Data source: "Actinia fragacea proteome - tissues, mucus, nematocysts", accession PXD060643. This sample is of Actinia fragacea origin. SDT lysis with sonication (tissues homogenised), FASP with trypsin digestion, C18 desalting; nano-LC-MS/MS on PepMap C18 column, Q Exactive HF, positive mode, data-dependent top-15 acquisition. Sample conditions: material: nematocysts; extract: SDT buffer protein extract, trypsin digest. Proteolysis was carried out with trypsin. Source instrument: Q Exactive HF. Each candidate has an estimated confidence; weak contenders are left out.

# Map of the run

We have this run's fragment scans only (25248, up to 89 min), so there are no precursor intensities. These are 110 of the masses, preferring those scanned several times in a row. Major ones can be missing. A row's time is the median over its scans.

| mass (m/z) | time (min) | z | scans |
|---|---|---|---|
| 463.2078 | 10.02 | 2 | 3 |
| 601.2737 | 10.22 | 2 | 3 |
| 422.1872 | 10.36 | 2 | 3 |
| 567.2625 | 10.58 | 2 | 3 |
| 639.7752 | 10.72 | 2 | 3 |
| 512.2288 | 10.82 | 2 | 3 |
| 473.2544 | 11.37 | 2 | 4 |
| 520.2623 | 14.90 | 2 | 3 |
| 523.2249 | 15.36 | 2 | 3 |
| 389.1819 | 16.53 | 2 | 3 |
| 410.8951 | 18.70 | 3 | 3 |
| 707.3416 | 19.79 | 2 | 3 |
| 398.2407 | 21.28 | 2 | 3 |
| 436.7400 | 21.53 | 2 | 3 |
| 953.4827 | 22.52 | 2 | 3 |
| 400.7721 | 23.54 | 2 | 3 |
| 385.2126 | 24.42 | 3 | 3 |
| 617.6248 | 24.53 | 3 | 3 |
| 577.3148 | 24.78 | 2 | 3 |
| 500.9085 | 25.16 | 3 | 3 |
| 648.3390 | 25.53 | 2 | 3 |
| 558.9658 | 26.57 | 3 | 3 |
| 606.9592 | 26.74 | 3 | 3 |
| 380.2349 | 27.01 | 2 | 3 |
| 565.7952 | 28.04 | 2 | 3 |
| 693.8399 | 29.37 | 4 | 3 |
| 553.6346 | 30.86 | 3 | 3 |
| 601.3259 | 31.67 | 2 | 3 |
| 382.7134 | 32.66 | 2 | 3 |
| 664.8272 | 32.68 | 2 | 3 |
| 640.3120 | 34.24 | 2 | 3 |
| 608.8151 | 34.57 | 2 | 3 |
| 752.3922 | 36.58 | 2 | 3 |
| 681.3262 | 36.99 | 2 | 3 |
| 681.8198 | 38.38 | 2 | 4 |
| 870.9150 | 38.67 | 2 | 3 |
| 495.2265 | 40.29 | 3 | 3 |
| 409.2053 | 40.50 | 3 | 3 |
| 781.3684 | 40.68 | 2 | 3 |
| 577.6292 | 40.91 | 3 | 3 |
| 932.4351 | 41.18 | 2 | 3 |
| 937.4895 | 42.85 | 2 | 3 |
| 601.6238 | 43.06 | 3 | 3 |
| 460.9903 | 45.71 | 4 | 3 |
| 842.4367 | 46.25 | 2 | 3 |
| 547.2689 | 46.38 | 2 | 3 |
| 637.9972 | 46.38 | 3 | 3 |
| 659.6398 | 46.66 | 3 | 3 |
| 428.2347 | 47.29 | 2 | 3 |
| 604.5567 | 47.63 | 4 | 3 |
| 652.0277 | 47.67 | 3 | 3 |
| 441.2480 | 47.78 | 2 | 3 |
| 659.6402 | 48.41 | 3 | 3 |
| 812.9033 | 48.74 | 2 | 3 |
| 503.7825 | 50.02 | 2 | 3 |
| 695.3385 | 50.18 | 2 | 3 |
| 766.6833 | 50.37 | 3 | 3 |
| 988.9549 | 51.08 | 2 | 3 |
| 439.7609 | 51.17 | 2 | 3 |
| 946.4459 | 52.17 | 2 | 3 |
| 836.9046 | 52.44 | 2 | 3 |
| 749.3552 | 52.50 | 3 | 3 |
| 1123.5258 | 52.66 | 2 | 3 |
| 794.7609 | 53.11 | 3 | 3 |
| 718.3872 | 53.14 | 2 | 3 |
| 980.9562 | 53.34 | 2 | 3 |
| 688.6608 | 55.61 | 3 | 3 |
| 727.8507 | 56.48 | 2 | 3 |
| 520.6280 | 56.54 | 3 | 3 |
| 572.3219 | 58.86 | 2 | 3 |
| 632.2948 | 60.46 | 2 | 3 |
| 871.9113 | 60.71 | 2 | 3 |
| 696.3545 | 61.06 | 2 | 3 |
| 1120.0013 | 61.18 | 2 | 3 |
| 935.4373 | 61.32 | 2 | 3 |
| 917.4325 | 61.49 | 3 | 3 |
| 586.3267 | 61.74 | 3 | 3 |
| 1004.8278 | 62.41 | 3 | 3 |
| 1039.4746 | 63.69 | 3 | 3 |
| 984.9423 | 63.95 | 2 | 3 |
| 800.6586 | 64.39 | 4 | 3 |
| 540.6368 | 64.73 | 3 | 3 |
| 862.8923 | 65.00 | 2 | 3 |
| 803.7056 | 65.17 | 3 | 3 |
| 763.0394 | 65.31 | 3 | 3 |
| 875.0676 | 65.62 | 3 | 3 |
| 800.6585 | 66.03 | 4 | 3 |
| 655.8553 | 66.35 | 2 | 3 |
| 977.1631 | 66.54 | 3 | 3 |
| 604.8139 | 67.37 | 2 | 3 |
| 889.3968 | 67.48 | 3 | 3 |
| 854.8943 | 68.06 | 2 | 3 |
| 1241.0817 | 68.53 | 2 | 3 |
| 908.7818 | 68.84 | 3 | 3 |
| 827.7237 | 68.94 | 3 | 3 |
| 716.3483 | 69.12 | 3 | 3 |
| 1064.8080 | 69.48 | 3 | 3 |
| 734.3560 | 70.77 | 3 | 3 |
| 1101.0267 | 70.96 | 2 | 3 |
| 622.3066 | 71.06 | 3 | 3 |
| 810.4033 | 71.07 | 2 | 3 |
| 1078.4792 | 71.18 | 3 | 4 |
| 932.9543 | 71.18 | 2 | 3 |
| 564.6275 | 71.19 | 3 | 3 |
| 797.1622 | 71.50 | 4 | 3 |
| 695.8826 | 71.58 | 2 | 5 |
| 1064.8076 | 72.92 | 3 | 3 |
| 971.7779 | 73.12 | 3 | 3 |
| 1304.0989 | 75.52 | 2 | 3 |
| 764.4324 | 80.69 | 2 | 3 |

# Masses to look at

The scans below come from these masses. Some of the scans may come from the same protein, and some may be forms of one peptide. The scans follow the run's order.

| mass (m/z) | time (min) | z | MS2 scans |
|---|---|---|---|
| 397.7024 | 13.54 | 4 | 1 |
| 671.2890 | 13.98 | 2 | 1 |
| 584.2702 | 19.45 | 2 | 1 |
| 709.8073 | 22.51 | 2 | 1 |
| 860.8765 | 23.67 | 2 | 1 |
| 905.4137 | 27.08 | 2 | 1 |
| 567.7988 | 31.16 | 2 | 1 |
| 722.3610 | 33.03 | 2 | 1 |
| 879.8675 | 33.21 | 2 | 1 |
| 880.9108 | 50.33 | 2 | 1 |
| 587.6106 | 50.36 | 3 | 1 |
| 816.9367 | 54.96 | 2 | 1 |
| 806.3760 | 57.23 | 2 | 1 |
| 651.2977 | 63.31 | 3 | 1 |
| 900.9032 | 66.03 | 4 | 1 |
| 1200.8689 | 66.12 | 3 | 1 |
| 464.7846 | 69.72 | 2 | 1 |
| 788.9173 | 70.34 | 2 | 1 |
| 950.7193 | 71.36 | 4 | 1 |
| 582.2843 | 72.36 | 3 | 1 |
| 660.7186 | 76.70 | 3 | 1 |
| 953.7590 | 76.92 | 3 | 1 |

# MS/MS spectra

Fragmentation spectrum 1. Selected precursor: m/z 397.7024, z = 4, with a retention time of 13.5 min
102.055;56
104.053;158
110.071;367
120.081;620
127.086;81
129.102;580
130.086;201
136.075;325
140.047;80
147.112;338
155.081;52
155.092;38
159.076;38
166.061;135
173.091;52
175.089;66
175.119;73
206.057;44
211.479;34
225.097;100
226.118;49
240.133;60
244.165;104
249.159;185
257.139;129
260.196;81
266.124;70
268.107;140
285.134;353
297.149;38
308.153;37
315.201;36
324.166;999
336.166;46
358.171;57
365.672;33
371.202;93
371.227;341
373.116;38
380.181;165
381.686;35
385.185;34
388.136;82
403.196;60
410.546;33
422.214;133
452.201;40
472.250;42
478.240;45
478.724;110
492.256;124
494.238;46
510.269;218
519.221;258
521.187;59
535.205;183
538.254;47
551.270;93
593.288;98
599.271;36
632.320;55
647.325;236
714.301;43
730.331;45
Putative IDs: none found

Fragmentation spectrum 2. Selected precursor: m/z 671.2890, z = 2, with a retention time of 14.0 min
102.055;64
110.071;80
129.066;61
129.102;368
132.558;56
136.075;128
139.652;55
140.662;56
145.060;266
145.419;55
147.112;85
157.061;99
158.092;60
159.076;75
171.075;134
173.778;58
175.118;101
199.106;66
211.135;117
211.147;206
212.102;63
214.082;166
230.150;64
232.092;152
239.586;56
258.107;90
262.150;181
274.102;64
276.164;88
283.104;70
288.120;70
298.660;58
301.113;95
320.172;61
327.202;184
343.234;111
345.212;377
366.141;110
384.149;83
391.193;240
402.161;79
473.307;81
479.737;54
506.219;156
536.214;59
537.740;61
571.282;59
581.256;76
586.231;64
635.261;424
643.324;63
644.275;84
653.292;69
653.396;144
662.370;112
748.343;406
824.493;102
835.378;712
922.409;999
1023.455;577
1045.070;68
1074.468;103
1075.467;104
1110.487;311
Putative IDs:
1) SGSSTSSIEDESR 99%
From: Homer protein homolog 2-like isoform X3 (LOC116294609, A0A6P8HZK8, Actinia tenebrosa)
Fragment assignments:
mz,ion
175.118,y1
262.150,y2
391.193,y3
506.219,y4
635.261,y5
748.343,y6
835.378,y7
922.409,y8
1023.455,y9
1110.487,y10
145.060,b2
232.092,b3
158.092,y1-NH3
214.082,b3-H2O
301.113,b4-H2O
402.161,b5-H2O
102.055,imm E

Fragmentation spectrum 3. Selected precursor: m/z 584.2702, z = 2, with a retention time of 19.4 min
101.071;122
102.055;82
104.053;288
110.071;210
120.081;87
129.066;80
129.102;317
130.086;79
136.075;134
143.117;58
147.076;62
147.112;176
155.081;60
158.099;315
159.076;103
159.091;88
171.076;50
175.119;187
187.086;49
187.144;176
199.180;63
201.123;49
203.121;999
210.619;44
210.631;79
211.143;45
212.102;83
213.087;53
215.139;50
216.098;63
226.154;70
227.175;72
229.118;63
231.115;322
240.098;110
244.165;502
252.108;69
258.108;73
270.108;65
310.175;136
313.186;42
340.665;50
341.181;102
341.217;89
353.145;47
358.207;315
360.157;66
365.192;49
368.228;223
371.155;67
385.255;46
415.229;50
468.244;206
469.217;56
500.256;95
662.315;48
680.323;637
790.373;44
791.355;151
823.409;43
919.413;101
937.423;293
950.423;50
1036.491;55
Putative IDs:
1) MVEQPDGTYK 99%
From: Splicing factor 3B subunit 3 (LOC116300585, A0A6P8I9Q4, Actinia tenebrosa)
Fragment assignments:
mz,ion
147.112,y1
310.175,y2
468.244,y4
680.323,y6
340.665,y6++
937.423,y8
469.217,y8++
1036.491,y9
231.115,b2
360.157,b3
129.102,y1-H2O
130.086,y1-NH3
662.315,y6-H2O
790.373,y7-H2O
791.355,y7-NH3
919.413,y8-H2O
203.121,a2
159.076,int(GT)
201.123,int(VE-CO)
213.087,int(PD)
229.118,int(VE)
240.098,int(EQ-H2O)
258.108,int(EQ)
270.108,int(PDG)
371.155,int(PDGT)
101.071,imm Q
102.055,imm E
104.053,imm M
136.075,imm Y

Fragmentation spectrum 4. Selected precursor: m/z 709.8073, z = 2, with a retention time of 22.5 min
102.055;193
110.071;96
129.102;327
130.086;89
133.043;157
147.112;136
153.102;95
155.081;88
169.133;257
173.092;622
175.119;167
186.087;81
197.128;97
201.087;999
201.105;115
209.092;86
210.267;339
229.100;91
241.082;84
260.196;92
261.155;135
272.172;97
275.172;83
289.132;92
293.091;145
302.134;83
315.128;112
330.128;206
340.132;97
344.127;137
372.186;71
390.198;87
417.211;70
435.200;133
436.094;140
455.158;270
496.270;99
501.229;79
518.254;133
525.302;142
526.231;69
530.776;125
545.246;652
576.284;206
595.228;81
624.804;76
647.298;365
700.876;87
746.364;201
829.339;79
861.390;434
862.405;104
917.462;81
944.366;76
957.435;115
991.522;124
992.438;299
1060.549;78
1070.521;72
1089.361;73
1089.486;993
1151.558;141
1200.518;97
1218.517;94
Putative IDs:
1) AEEPMDVEQENK 99%
From: Heat shock 70 kDa protein 4-like isoform X1 (LOC116299018, A0A6P8I4K5, Actinia tenebrosa)
Fragment assignments:
mz,ion
147.112,y1
261.155,y2
390.198,y3
518.254,y4
647.298,y5
746.364,y6
861.390,y7
992.438,y8
1089.486,y9
545.246,y9++
1218.517,y10
201.087,b2
330.128,b3
129.102,y1-H2O
130.086,y1-NH3
372.186,y3-H2O
501.229,y4-NH3
1200.518,y10-H2O
173.092,a2
302.134,a3
201.105,int(PM-CO)
229.100,int(PM)
344.127,int(PMD)
102.055,imm E

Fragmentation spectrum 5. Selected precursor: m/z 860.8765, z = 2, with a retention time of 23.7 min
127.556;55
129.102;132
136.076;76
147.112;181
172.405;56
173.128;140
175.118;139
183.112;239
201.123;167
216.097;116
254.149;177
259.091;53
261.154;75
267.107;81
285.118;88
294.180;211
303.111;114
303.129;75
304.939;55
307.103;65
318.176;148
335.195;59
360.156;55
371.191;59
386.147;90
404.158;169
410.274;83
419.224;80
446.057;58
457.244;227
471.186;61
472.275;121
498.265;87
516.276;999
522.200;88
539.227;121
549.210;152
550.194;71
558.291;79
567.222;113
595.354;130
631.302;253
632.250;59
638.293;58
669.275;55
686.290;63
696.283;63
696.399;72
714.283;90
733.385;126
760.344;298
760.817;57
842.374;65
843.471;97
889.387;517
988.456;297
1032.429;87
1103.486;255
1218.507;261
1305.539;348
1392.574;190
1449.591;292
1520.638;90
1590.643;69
Putative IDs:
1) LSAGSSDDVEEDPTGNK 99%
From: Splicing factor 3B subunit 3 (LOC116300585, A0A6P8I9Q4, Actinia tenebrosa)
Fragment assignments:
mz,ion
147.112,y1
261.154,y2
318.176,y3
419.224,y4
516.276,y5
631.302,y6
760.344,y7
889.387,y8
988.456,y9
1103.486,y10
1218.507,y11
1305.539,y12
1392.574,y13
1449.591,y14
1520.638,y15
760.817,y15++
201.123,b2
129.102,y1-H2O
498.265,y5-H2O
1590.643,y16-NH3
183.112,b2-H2O
254.149,b3-H2O
173.128,a2
216.097,int(SAG)
259.091,int(EE)
303.129,int(SAGS)

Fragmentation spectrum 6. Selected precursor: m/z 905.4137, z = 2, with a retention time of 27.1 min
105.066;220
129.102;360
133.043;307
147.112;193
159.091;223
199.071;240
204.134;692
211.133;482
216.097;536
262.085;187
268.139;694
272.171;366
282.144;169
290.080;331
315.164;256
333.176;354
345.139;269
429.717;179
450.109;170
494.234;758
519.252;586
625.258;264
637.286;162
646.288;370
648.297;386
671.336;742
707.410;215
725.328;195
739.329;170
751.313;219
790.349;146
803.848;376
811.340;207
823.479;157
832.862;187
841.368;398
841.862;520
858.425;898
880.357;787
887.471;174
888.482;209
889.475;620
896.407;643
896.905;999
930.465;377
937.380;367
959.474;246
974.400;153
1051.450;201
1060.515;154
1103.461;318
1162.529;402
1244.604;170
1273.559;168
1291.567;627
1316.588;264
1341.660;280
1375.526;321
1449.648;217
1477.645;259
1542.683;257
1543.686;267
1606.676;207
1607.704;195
Putative IDs: unknown
A peptide near this m/z would explain some peaks: SQEWTETHESC(+57.02)PPSTTPTAEQNAK, charge 3, m/z 906.06; its peaks: y1 147.112, b2 216.097, b3 345.139, y9 959.474, y12 1244.604, y13 1341.660, b11 1375.526

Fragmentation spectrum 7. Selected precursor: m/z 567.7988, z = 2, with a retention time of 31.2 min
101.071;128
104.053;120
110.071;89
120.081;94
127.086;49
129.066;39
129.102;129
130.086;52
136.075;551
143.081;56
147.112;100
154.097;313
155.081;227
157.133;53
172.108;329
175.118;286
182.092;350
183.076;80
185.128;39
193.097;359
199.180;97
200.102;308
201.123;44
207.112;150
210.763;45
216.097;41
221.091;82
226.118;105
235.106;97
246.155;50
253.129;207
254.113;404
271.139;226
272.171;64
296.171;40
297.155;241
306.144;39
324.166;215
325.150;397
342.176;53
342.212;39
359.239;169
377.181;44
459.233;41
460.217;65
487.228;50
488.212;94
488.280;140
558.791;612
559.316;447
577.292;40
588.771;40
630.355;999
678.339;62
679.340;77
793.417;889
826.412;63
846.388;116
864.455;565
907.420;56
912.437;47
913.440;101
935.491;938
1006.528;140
Putative IDs:
1) QAAAYAAELAR 99%
From: Uncharacterized protein LOC116296441 (LOC116296441, A0A6P8HYA7, Actinia tenebrosa)
Fragment assignments:
mz,ion
175.118,y1
246.155,y2
359.239,y3
488.280,y4
559.316,y5
630.355,y6
793.417,y7
864.455,y8
935.491,y9
1006.528,y10
200.102,b2
271.139,b3
342.176,b4
342.212,y3-NH3
182.092,b2-H2O
183.076,b2-NH3
253.129,b3-H2O
254.113,b3-NH3
324.166,b4-H2O
325.150,b4-NH3
487.228,b5-H2O
488.212,b5-NH3
101.071,a1
172.108,a2
558.791,p-H2O++
143.081,int(AA)
157.133,int(LA-CO)
185.128,int(LA)
207.112,int(AY-CO)
235.106,int(AY)
306.144,int(AAY)
377.181,int(AAAY)
136.075,imm Y

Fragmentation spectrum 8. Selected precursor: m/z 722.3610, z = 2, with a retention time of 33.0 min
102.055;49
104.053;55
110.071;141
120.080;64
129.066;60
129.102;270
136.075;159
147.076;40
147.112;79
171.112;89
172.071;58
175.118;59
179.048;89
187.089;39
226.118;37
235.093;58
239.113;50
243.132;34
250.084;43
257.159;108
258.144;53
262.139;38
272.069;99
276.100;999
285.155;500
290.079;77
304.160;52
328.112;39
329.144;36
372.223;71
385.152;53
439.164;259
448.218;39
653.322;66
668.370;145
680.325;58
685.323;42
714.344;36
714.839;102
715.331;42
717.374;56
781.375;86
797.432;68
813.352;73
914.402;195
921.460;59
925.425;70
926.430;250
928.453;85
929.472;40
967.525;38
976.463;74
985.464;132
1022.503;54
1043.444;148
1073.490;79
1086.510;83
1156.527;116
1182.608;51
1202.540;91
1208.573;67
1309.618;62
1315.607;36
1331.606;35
Putative IDs:
1) KIEFPNPDQEAR 90%
From: 26S proteasome regulatory subunit 6A-B (LOC116301802, A0A6P8IK18, Actinia tenebrosa)
Fragment assignments:
mz,ion
175.118,y1
715.331,y6
926.430,y8
1073.490,y9
1202.540,y10
1315.607,y11
102.055,imm E
120.080,imm F

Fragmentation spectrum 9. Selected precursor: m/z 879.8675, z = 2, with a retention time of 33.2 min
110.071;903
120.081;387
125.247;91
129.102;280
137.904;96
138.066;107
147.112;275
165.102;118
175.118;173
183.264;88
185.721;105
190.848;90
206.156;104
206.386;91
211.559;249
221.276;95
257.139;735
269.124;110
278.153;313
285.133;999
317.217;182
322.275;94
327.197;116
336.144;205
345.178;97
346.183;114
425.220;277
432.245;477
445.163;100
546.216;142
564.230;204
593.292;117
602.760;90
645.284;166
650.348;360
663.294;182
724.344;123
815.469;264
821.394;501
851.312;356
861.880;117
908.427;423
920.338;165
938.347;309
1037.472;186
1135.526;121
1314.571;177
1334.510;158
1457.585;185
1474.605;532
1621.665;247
Putative IDs:
1) HFC(+57.02)NYESPNGQFMK 90%
From: Antimicrobial peptide aurelin-like (LOC116289367, A0A6P8HHT0, Actinia tenebrosa)
Fragment assignments:
mz,ion
147.112,y1
278.153,y2
425.220,y3
724.344,y6
821.394,y7
908.427,y8
1037.472,y9
1314.571,y11
1474.605,y12
1621.665,y13
285.133,b2
445.163,b3
851.312,b6
938.347,b7
1334.510,b11
129.102,y1-H2O
1457.585,y12-NH3
920.338,b7-H2O
257.139,a2
269.124,int(PNG)
110.071,imm H
120.081,imm F

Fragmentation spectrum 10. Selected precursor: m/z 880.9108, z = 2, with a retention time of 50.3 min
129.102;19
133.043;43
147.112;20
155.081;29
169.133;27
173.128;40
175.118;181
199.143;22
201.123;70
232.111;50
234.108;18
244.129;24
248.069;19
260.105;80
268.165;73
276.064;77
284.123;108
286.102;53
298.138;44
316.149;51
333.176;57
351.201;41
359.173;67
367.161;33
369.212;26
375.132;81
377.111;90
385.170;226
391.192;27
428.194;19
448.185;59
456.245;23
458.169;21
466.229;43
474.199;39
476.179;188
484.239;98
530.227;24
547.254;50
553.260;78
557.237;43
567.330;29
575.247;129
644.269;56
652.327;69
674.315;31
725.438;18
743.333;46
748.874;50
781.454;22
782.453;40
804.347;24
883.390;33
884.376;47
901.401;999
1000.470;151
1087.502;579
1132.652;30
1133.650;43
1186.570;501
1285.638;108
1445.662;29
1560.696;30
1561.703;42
Putative IDs:
1) VTDC(+57.02)VVSVPSYYTDR 99%
From: Heat shock 70 kDa protein 4-like isoform X1 (LOC116299018, A0A6P8I4K5, Actinia tenebrosa)
Fragment assignments:
mz,ion
175.118,y1
391.192,y3
804.347,y6
901.401,y7
1000.470,y8
1087.502,y9
1186.570,y10
1285.638,y11
1445.662,y12
1560.696,y13
201.123,b2
316.149,b3
476.179,b4
575.247,b5
674.315,b6
883.390,y7-H2O
884.376,y7-NH3
298.138,b3-H2O
458.169,b4-H2O
557.237,b5-H2O
743.333,b7-H2O
173.128,a2
448.185,a4
547.254,a5
199.143,int(VV)
232.111,int(C(+57.02)V-CO)
248.069,int(DC(+57.02)-CO)
260.105,int(C(+57.02)V)
276.064,int(DC(+57.02))
359.173,int(C(+57.02)VV)
375.132,int(DC(+57.02)V)
377.111,int(TDC(+57.02))
474.199,int(DC(+57.02)VV)
133.043,imm C(cam)
1561.703,y13 isotope

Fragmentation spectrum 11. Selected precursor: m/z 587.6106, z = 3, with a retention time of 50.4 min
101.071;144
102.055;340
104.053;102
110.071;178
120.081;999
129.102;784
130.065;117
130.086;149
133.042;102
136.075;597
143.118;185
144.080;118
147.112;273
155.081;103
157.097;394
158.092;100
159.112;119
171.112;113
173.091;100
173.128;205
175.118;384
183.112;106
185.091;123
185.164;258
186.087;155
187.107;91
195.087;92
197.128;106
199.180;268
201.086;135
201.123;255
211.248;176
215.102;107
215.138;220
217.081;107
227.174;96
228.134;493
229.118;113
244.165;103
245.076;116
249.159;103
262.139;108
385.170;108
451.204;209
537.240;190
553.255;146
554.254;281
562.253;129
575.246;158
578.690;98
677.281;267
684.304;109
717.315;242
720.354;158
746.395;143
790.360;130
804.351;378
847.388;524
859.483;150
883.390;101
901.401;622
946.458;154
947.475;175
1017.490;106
The same neutral mass as scan 10, in a different charge state and at about the same time. Shared peaks include scan 10's b2, b5, y1, y6 and y7.
Putative IDs:
1) VTDC(+57.02)VVSVPSYYTDR 99%
From: Heat shock 70 kDa protein 4-like isoform X1 (LOC116299018, A0A6P8I4K5, Actinia tenebrosa)
Fragment assignments:
mz,ion
175.118,y1
554.254,y4
717.315,y5
804.351,y6
901.401,y7
451.204,y7++
201.123,b2
575.246,b5
158.092,y1-NH3
883.390,y7-H2O
183.112,b2-H2O
173.128,a2
133.042,imm C(cam)
136.075,imm Y

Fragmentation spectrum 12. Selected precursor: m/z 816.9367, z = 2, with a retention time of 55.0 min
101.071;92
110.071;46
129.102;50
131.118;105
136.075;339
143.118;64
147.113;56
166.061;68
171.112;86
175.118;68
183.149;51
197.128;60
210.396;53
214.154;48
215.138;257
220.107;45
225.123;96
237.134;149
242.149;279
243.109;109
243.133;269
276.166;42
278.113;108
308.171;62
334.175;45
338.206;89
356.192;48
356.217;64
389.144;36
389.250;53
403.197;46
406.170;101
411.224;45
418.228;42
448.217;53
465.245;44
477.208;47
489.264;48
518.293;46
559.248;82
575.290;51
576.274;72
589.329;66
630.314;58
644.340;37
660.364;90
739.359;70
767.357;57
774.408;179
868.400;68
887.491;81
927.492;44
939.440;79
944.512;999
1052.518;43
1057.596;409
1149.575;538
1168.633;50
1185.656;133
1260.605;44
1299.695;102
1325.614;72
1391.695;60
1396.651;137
Putative IDs:
1) EILQPLAESYAAEAK 90%
From: Nucleoredoxin (LOC116296867, A0A6P8HWQ9, Actinia tenebrosa)
Fragment assignments:
mz,ion
147.113,y1
418.228,y4
489.264,y5
739.359,y7
868.400,y8
939.440,y9
1052.518,y10
1149.575,y11
575.290,y11++
243.133,b2
356.217,b3
129.102,y1-H2O
1260.605,y12-NH3
630.314,y12-H2O++
225.123,b2-H2O
338.206,b3-H2O
215.138,a2
411.224,int(PLAE)
101.071,imm Q
136.075,imm Y

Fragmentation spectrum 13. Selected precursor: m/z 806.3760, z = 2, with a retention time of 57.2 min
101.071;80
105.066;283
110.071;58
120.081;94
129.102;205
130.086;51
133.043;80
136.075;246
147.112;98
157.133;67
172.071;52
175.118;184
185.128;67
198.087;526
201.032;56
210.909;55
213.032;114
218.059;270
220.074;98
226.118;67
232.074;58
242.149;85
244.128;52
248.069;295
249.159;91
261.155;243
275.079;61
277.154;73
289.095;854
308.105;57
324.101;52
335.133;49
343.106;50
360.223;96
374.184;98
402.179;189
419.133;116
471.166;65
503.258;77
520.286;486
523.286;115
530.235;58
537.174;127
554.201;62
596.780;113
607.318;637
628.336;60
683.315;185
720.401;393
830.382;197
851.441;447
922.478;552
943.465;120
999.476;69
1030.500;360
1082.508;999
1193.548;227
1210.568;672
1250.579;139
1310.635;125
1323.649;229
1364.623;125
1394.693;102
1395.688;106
Putative IDs:
1) GC(+57.02)ALQC(+57.02)AMLSPTFR 99%
From: Heat shock 70 kDa protein 4-like isoform X1 (LOC116299018, A0A6P8I4K5, Actinia tenebrosa)
Fragment assignments:
mz,ion
175.118,y1
520.286,y4
607.318,y5
720.401,y6
851.441,y7
922.478,y8
1082.508,y9
1210.568,y10
1323.649,y11
1394.693,y12
218.059,b2
289.095,b3
402.179,b4
530.235,b5
503.258,y4-NH3
1193.548,y10-NH3
596.780,y10-H2O++
374.184,a4
157.133,int(AL-CO)
185.128,int(AL)
232.074,int(C(+57.02)A)
242.149,int(LQ)
101.071,imm Q
120.081,imm F
133.043,imm C(cam)
1395.688,y12 isotope

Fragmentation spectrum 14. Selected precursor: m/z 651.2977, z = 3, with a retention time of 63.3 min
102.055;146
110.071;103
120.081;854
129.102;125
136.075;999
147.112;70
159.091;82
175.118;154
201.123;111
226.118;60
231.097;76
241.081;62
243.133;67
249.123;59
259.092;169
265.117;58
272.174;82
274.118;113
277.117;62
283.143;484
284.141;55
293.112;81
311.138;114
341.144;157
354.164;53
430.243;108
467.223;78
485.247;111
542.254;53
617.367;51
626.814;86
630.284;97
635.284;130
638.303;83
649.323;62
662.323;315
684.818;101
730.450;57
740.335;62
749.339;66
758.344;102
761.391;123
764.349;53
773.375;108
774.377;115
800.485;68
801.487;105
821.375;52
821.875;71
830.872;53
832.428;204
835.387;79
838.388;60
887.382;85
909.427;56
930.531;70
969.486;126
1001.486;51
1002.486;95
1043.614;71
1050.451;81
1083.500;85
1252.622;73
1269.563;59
Putative IDs:
1) YFEEMPWHAVPFNER 99%
From: Nucleoredoxin (LOC116296867, A0A6P8HWQ9, Actinia tenebrosa)
Fragment assignments:
mz,ion
175.118,y1
662.323,y5
761.391,y6
832.428,y7
969.486,y8
485.247,y8++
1252.622,y10
626.814,y10++
821.375,y13++
311.138,b2
231.097,int(EE-CO)
241.081,int(EE-H2O)
249.123,int(FE-CO)
259.092,int(EE)
277.117,int(FE)
102.055,imm E
110.071,imm H
120.081,imm F
136.075,imm Y
159.091,imm W
821.875,y13++ isotope

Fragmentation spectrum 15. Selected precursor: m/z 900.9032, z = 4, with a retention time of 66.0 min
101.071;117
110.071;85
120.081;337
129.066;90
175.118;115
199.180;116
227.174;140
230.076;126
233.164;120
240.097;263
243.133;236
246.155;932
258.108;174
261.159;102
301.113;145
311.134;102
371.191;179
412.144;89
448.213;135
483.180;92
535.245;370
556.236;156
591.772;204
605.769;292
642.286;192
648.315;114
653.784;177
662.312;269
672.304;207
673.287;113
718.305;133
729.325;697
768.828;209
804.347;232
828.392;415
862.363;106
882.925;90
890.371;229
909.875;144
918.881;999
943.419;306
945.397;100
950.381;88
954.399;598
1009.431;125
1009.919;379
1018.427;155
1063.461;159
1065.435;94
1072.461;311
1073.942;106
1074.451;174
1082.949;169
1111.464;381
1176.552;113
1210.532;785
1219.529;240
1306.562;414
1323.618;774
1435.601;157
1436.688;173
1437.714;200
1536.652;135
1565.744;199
Putative IDs:
1) FLDEHPGGEEVLLEQAGGDATESFEDVGHSSDAR 99%
From: Cytochrome b5 (LOC116288336, A0A6P8H6I2, Actinia tenebrosa)
Fragment assignments:
mz,ion
175.118,y1
246.155,y2
448.213,y4
535.245,y5
672.304,y6
729.325,y7
828.392,y8
943.419,y9
1072.461,y10
1219.529,y11
1306.562,y12
653.784,y12++
1435.601,y13
718.305,y13++
1536.652,y14
768.828,y14++
804.347,y15++
890.371,y17++
918.881,y18++
954.399,y19++
1018.427,y20++
1082.949,y21++
261.159,b2
642.286,b5
1111.464,b10
556.236,b10++
1210.532,b11
605.769,b11++
1323.618,b12
662.312,b12++
1436.688,b13
1565.744,b14
882.925,b16++
909.875,y18-H2O++
945.397,y19-H2O++
1009.431,y20-H2O++
1009.919,y20-NH3++
1073.942,y21-H2O++
233.164,a2
129.066,int(AG)
199.180,int(LL-CO)
227.174,int(LL)
230.076,int(GGD)
240.097,int(EQ-H2O)
243.133,int(LE)
258.108,int(EQ)
301.113,int(AGGD)
371.191,int(LEQ)
101.071,imm Q
110.071,imm H
120.081,imm F
1074.451,y21-H2O++ isotope

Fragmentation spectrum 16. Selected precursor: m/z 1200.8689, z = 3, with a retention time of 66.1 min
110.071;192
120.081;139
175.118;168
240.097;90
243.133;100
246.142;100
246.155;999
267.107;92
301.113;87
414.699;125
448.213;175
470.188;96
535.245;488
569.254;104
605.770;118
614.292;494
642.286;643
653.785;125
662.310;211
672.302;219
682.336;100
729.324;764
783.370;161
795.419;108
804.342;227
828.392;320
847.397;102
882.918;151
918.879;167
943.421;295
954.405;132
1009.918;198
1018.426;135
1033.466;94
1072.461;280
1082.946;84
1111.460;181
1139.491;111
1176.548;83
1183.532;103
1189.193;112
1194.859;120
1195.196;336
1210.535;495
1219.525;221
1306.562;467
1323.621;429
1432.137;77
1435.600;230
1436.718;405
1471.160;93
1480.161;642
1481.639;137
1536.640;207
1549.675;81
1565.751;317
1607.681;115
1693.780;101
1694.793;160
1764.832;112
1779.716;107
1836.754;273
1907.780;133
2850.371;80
Same neutral mass as scan 15, at another charge and at about the same time. Recurring here: that scan's y12++, y13, y14, y15++, y18++, y19++, y20++ and y21++.
Putative IDs:
1) FLDEHPGGEEVLLEQAGGDATESFEDVGHSSDAR 99%
From: Cytochrome b5 (LOC116288336, A0A6P8H6I2, Actinia tenebrosa)
Fragment assignments:
mz,ion
175.118,y1
246.155,y2
448.213,y4
535.245,y5
672.302,y6
729.324,y7
828.392,y8
414.699,y8++
943.421,y9
1072.461,y10
1219.525,y11
1306.562,y12
653.785,y12++
1435.600,y13
1536.640,y14
1607.681,y15
804.342,y15++
1779.716,y17
1836.754,y18
918.879,y18++
1907.780,y19
954.405,y19++
1018.426,y20++
1082.946,y21++
1139.491,y22++
1480.161,y29++
642.286,b5
1111.460,b10
1210.535,b11
605.770,b11++
1323.621,b12
662.310,b12++
1436.718,b13
1565.751,b14
783.370,b14++
1693.780,b15
847.397,b15++
1764.832,b16
882.918,b16++
1009.918,y20-NH3++
1471.160,y29-H2O++
614.292,a5
1194.859,p-H2O+++
1195.196,p-NH3+++
243.133,int(LE)
267.107,int(EH)
301.113,int(AGGD)
470.188,int(PGGEE)
569.254,int(PGGEEV)
110.071,imm H
120.081,imm F
1694.793,b15 isotope

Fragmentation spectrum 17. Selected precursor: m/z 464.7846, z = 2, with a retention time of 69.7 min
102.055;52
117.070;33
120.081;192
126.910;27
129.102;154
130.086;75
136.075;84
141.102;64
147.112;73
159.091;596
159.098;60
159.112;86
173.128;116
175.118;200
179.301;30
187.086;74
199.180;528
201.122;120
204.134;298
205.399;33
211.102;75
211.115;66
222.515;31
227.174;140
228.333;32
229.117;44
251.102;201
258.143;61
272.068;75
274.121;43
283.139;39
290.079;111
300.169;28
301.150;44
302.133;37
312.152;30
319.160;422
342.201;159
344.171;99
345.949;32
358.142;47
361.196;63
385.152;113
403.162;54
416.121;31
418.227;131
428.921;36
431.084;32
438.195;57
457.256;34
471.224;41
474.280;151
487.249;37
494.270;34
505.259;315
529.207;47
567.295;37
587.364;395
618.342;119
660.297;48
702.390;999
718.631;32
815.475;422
Putative IDs:
1) ILDLLWR 99%
From: Nuclear pore complex protein Nup155 (LOC116301691, A0A6P8IIY0, Actinia tenebrosa)
Fragment assignments:
mz,ion
175.118,y1
361.196,y2
474.280,y3
587.364,y4
702.390,y5
815.475,y6
227.174,b2
342.201,b3
344.171,y2-NH3
457.256,y3-NH3
199.180,a2
201.122,int(LD-CO)
229.117,int(LD)
300.169,int(LW)
159.091,imm W

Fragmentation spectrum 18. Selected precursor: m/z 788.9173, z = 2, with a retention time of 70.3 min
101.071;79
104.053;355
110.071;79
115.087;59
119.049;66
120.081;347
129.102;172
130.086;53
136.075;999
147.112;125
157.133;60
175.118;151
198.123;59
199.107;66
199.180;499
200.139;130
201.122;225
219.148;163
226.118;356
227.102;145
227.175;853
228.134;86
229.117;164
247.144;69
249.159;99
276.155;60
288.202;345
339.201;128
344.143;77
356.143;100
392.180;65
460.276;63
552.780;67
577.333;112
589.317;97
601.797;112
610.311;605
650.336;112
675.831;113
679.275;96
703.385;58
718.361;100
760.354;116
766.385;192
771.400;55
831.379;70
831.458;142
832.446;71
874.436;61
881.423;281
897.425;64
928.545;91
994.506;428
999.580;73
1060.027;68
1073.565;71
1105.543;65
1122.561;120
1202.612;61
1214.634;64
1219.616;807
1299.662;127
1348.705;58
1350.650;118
Putative IDs:
1) LLMPQLYEEALEK 99%
From: protein-tyrosine-phosphatase (LOC116292166, A0A6P8HRL8, Actinia tenebrosa)
Fragment assignments:
mz,ion
147.112,y1
276.155,y2
460.276,y4
589.317,y5
718.361,y6
881.423,y7
994.506,y8
1122.561,y9
1219.616,y10
610.311,y10++
1350.650,y11
675.831,y11++
227.175,b2
129.102,y1-H2O
130.086,y1-NH3
1105.543,y9-NH3
552.780,y9-H2O++
601.797,y10-NH3++
199.180,a2
198.123,int(PQ-CO)
226.118,int(PQ)
339.201,int(PQL)
101.071,imm Q
104.053,imm M
136.075,imm Y
Probable co-eluting peptide: YLPEELGAWTAAVR, charge 2, m/z 788.41; its peaks: y1 175.118, y6 703.385, y10 1073.565, y11 1202.612, y12 1299.662

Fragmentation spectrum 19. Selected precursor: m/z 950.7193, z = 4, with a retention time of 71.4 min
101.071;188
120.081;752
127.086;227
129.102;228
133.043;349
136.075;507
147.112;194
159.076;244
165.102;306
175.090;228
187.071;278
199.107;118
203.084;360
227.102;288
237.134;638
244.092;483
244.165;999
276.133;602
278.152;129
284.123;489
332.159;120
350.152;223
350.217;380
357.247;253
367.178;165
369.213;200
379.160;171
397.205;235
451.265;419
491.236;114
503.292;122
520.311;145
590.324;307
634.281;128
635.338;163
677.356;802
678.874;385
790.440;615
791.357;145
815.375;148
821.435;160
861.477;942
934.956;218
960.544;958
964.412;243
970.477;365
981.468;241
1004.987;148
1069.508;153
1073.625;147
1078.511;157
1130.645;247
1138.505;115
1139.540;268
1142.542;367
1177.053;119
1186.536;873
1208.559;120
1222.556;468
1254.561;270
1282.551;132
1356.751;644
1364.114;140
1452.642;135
Putative IDs:
1) VHLTPLSYESLEHASGFASEQC(+57.02)PEGIVAISSNTLR 90%
From: Splicing factor 3B subunit 3 (LOC116300585, A0A6P8I9Q4, Actinia tenebrosa)
Fragment assignments:
mz,ion
503.292,y4
590.324,y5
677.356,y6
790.440,y7
861.477,y8
960.544,y9
1073.625,y10
1130.645,y11
1356.751,y13
678.874,y13++
237.134,b2
350.217,b3
451.265,b4
934.956,b17++
970.477,b18++
1078.511,b20++
1142.542,b21++
1222.556,b22++
815.375,b22+++
1364.114,b25++
1004.987,b19-H2O++
1069.508,b20-H2O++
159.076,int(AS)
199.107,int(TP)
227.102,int(PE)
276.133,int(GFA)
284.123,int(PEG)
397.205,int(PEGI)
101.071,imm Q
120.081,imm F
133.043,imm C(cam)
136.075,imm Y
Probable co-eluting peptide: DAGYGGLGLSIEGPSKAEINC(+57.02)VDNEDGTC(+57.02)SVDYLPK, charge 4, m/z 950.93; its peaks: y1 147.112, b2 187.071, b3 244.092, y2 244.165, y3 357.247, y4 520.311, b7 634.281, y5 635.338, y7 821.435, y8 981.468, y10 1139.540, y11 1254.561

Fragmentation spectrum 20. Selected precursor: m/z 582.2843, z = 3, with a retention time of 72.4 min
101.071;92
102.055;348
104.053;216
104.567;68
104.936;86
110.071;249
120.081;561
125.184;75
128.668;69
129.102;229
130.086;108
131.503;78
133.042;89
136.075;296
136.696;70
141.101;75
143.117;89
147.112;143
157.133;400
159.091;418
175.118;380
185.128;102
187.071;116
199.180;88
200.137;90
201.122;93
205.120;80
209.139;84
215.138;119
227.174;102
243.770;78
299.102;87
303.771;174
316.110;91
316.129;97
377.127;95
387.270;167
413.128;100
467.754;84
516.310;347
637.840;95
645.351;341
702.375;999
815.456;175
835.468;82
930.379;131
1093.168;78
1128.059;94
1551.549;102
Putative IDs:
1) AIWEDGEELGEEVLR 99%
From: 26S proteasome regulatory subunit 6A-B (LOC116301802, A0A6P8IK18, Actinia tenebrosa)
Fragment assignments:
mz,ion
175.118,y1
387.270,y3
516.310,y4
645.351,y5
702.375,y6
815.456,y7
185.128,b2
930.379,b8
157.133,a2
187.071,int(GE)
316.110,int(GEE)
316.129,int(WE)
102.055,imm E
159.091,imm W

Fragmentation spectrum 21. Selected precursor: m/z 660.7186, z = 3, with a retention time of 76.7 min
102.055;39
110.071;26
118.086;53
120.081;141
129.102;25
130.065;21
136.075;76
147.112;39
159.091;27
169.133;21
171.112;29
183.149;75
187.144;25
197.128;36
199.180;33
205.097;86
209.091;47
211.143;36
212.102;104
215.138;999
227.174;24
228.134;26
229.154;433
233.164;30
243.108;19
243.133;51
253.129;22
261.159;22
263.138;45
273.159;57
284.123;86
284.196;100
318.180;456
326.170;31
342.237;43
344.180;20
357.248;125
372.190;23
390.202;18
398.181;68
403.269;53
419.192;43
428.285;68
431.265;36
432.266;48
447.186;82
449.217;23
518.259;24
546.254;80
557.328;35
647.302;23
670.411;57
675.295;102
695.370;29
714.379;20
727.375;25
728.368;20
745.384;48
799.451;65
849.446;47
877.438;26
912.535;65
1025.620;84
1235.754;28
Putative IDs:
1) EIFLNQPILLELEAPLK 99%
From: a variant or close relative of Serine/threonine-protein phosphatase (LOC116287876, A0A6P8HCM8, Actinia tenebrosa)
Fragment assignments:
mz,ion
147.112,y1
357.248,y3
428.285,y4
557.328,y5
670.411,y6
799.451,y7
912.535,y8
1025.620,y9
1235.754,y11
243.133,b2
390.202,b3
745.384,b6
129.102,y1-H2O
372.190,b3-H2O
727.375,b6-H2O
102.055,a1
215.138,a2
183.149,int(PI-CO)
199.180,int(IL-CO)
211.143,int(PI)
227.174,int(IL)
228.134,int(LN)
233.164,int(IF-CO)
243.108,int(NQ)
261.159,int(IF)
120.081,imm F

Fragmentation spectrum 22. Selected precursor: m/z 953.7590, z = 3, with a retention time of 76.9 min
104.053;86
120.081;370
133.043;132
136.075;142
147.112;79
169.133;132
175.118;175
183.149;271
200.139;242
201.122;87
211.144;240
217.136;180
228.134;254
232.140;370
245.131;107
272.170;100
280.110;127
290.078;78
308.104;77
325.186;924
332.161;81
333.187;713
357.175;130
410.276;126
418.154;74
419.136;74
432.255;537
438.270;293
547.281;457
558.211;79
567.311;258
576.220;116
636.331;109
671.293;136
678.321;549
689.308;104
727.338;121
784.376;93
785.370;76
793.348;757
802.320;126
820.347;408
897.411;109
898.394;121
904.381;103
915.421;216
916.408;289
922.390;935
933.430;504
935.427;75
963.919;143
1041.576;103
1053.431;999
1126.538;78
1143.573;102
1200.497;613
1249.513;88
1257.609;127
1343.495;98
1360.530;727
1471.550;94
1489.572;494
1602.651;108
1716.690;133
Putative IDs:
1) LMSANSTDIPINIEC(+57.02)FMEDMDVTGR 99%
From: Heat shock 70 kDa protein 4-like isoform X1 (LOC116299018, A0A6P8I4K5, Actinia tenebrosa)
Fragment assignments:
mz,ion
175.118,y1
232.140,y2
333.187,y3
432.255,y4
547.281,y5
678.321,y6
793.348,y7
922.390,y8
1053.431,y9
1200.497,y10
1360.530,y11
1489.572,y12
1602.651,y13
1716.690,y14
963.919,y16++
245.131,b2
332.161,b3
820.347,b8
933.430,b9
1143.573,b11
1257.609,b12
904.381,y8-H2O
1343.495,y11-NH3
1471.550,y12-H2O
915.421,b9-H2O
916.408,b9-NH3
1126.538,b11-NH3
217.136,a2
183.149,int(IP-CO)
200.139,int(IN-CO)
201.122,int(VT)
211.144,int(IP)
228.134,int(IN)
280.110,int(C(+57.02)F-CO)
290.078,int(EC(+57.02))
308.104,int(C(+57.02)F)
325.186,int(PIN)
357.175,int(NIE)
418.154,int(NSTD)
438.270,int(IPIN)
567.311,int(PINIE)
727.338,int(PINIEC(+57.02))
104.053,imm M
120.081,imm F
133.043,imm C(cam)

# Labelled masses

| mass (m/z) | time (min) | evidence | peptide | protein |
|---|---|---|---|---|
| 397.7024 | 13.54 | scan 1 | not assigned | - |
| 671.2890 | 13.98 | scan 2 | SGSSTSSIEDESR | Homer protein homolog 2-like isoform X3 (A0A6P8HZK8) |
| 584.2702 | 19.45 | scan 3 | MVEQPDGTYK | Splicing factor 3B subunit 3 (A0A6P8I9Q4) |
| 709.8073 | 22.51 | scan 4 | AEEPMDVEQENK | Heat shock 70 kDa protein 4-like isoform X1 (A0A6P8I4K5) |
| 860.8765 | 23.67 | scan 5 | LSAGSSDDVEEDPTGNK | Splicing factor 3B subunit 3 (A0A6P8I9Q4) |
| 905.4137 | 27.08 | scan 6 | not assigned | - |
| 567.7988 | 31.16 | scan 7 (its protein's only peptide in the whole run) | QAAAYAAELAR | Uncharacterized protein LOC116296441 (A0A6P8HYA7) (rests on one peptide) |
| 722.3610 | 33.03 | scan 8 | KIEFPNPDQEAR | 26S proteasome regulatory subunit 6A-B (A0A6P8IK18) |
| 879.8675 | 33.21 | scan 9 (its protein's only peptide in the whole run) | HFC(+57.02)NYESPNGQFMK | Antimicrobial peptide aurelin-like (A0A6P8HHT0) (rests on one peptide) |
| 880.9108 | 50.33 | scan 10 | VTDC(+57.02)VVSVPSYYTDR | Heat shock 70 kDa protein 4-like isoform X1 (A0A6P8I4K5) |
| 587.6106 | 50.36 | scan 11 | VTDC(+57.02)VVSVPSYYTDR | Heat shock 70 kDa protein 4-like isoform X1 (A0A6P8I4K5) |
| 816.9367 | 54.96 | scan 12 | EILQPLAESYAAEAK | Nucleoredoxin (A0A6P8HWQ9) |
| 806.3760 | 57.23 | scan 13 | GC(+57.02)ALQC(+57.02)AMLSPTFR | Heat shock 70 kDa protein 4-like isoform X1 (A0A6P8I4K5) |
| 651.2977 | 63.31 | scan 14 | YFEEMPWHAVPFNER | Nucleoredoxin (A0A6P8HWQ9) |
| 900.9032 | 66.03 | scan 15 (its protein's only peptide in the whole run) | FLDEHPGGEEVLLEQAGGDATESFEDVGHSSDAR | Cytochrome b5 (A0A6P8H6I2) (rests on one peptide) |
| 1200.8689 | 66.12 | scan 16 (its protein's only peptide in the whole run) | FLDEHPGGEEVLLEQAGGDATESFEDVGHSSDAR | Cytochrome b5 (A0A6P8H6I2) (rests on one peptide) |
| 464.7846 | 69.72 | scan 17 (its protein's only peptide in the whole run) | ILDLLWR | Nuclear pore complex protein Nup155 (A0A6P8IIY0) (rests on one peptide) |
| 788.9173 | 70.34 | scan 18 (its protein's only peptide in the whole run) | LLMPQLYEEALEK | protein-tyrosine-phosphatase (A0A6P8HRL8) (rests on one peptide) |
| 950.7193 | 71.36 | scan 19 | VHLTPLSYESLEHASGFASEQC(+57.02)PEGIVAISSNTLR | Splicing factor 3B subunit 3 (A0A6P8I9Q4) |
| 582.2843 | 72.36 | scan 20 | AIWEDGEELGEEVLR | 26S proteasome regulatory subunit 6A-B (A0A6P8IK18) |
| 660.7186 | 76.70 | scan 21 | EIFLNQPILLELEAPLK | a variant or close relative of Serine/threonine-protein phosphatase (A0A6P8HCM8) |
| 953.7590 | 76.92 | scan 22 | LMSANSTDIPINIEC(+57.02)FMEDMDVTGR | Heat shock 70 kDa protein 4-like isoform X1 (A0A6P8I4K5) |

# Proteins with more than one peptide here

- Scans 3, 5 and 19: 3 peptides of Splicing factor 3B subunit 3 (LOC116300585, A0A6P8I9Q4, Actinia tenebrosa). These scans cover residues 726-760, 927-936 and 1058-1074 of its 1217 residues.
- Scans 4, 10, 11, 13 and 22: 4 peptides of Heat shock 70 kDa protein 4-like isoform X1 (LOC116299018, A0A6P8I4K5, Actinia tenebrosa). These scans cover residues 137-151, 274-298, 373-386 and 540-551 of its 843 residues.
- Scans 8 and 20: 2 peptides of 26S proteasome regulatory subunit 6A-B (LOC116301802, A0A6P8IK18, Actinia tenebrosa). These scans cover residues 9-23 and 340-351 of its 428 residues.
- Scans 12 and 14: 2 peptides of Nucleoredoxin (LOC116296867, A0A6P8HWQ9, Actinia tenebrosa). These scans cover residues 83-97 and 325-339 of its 414 residues.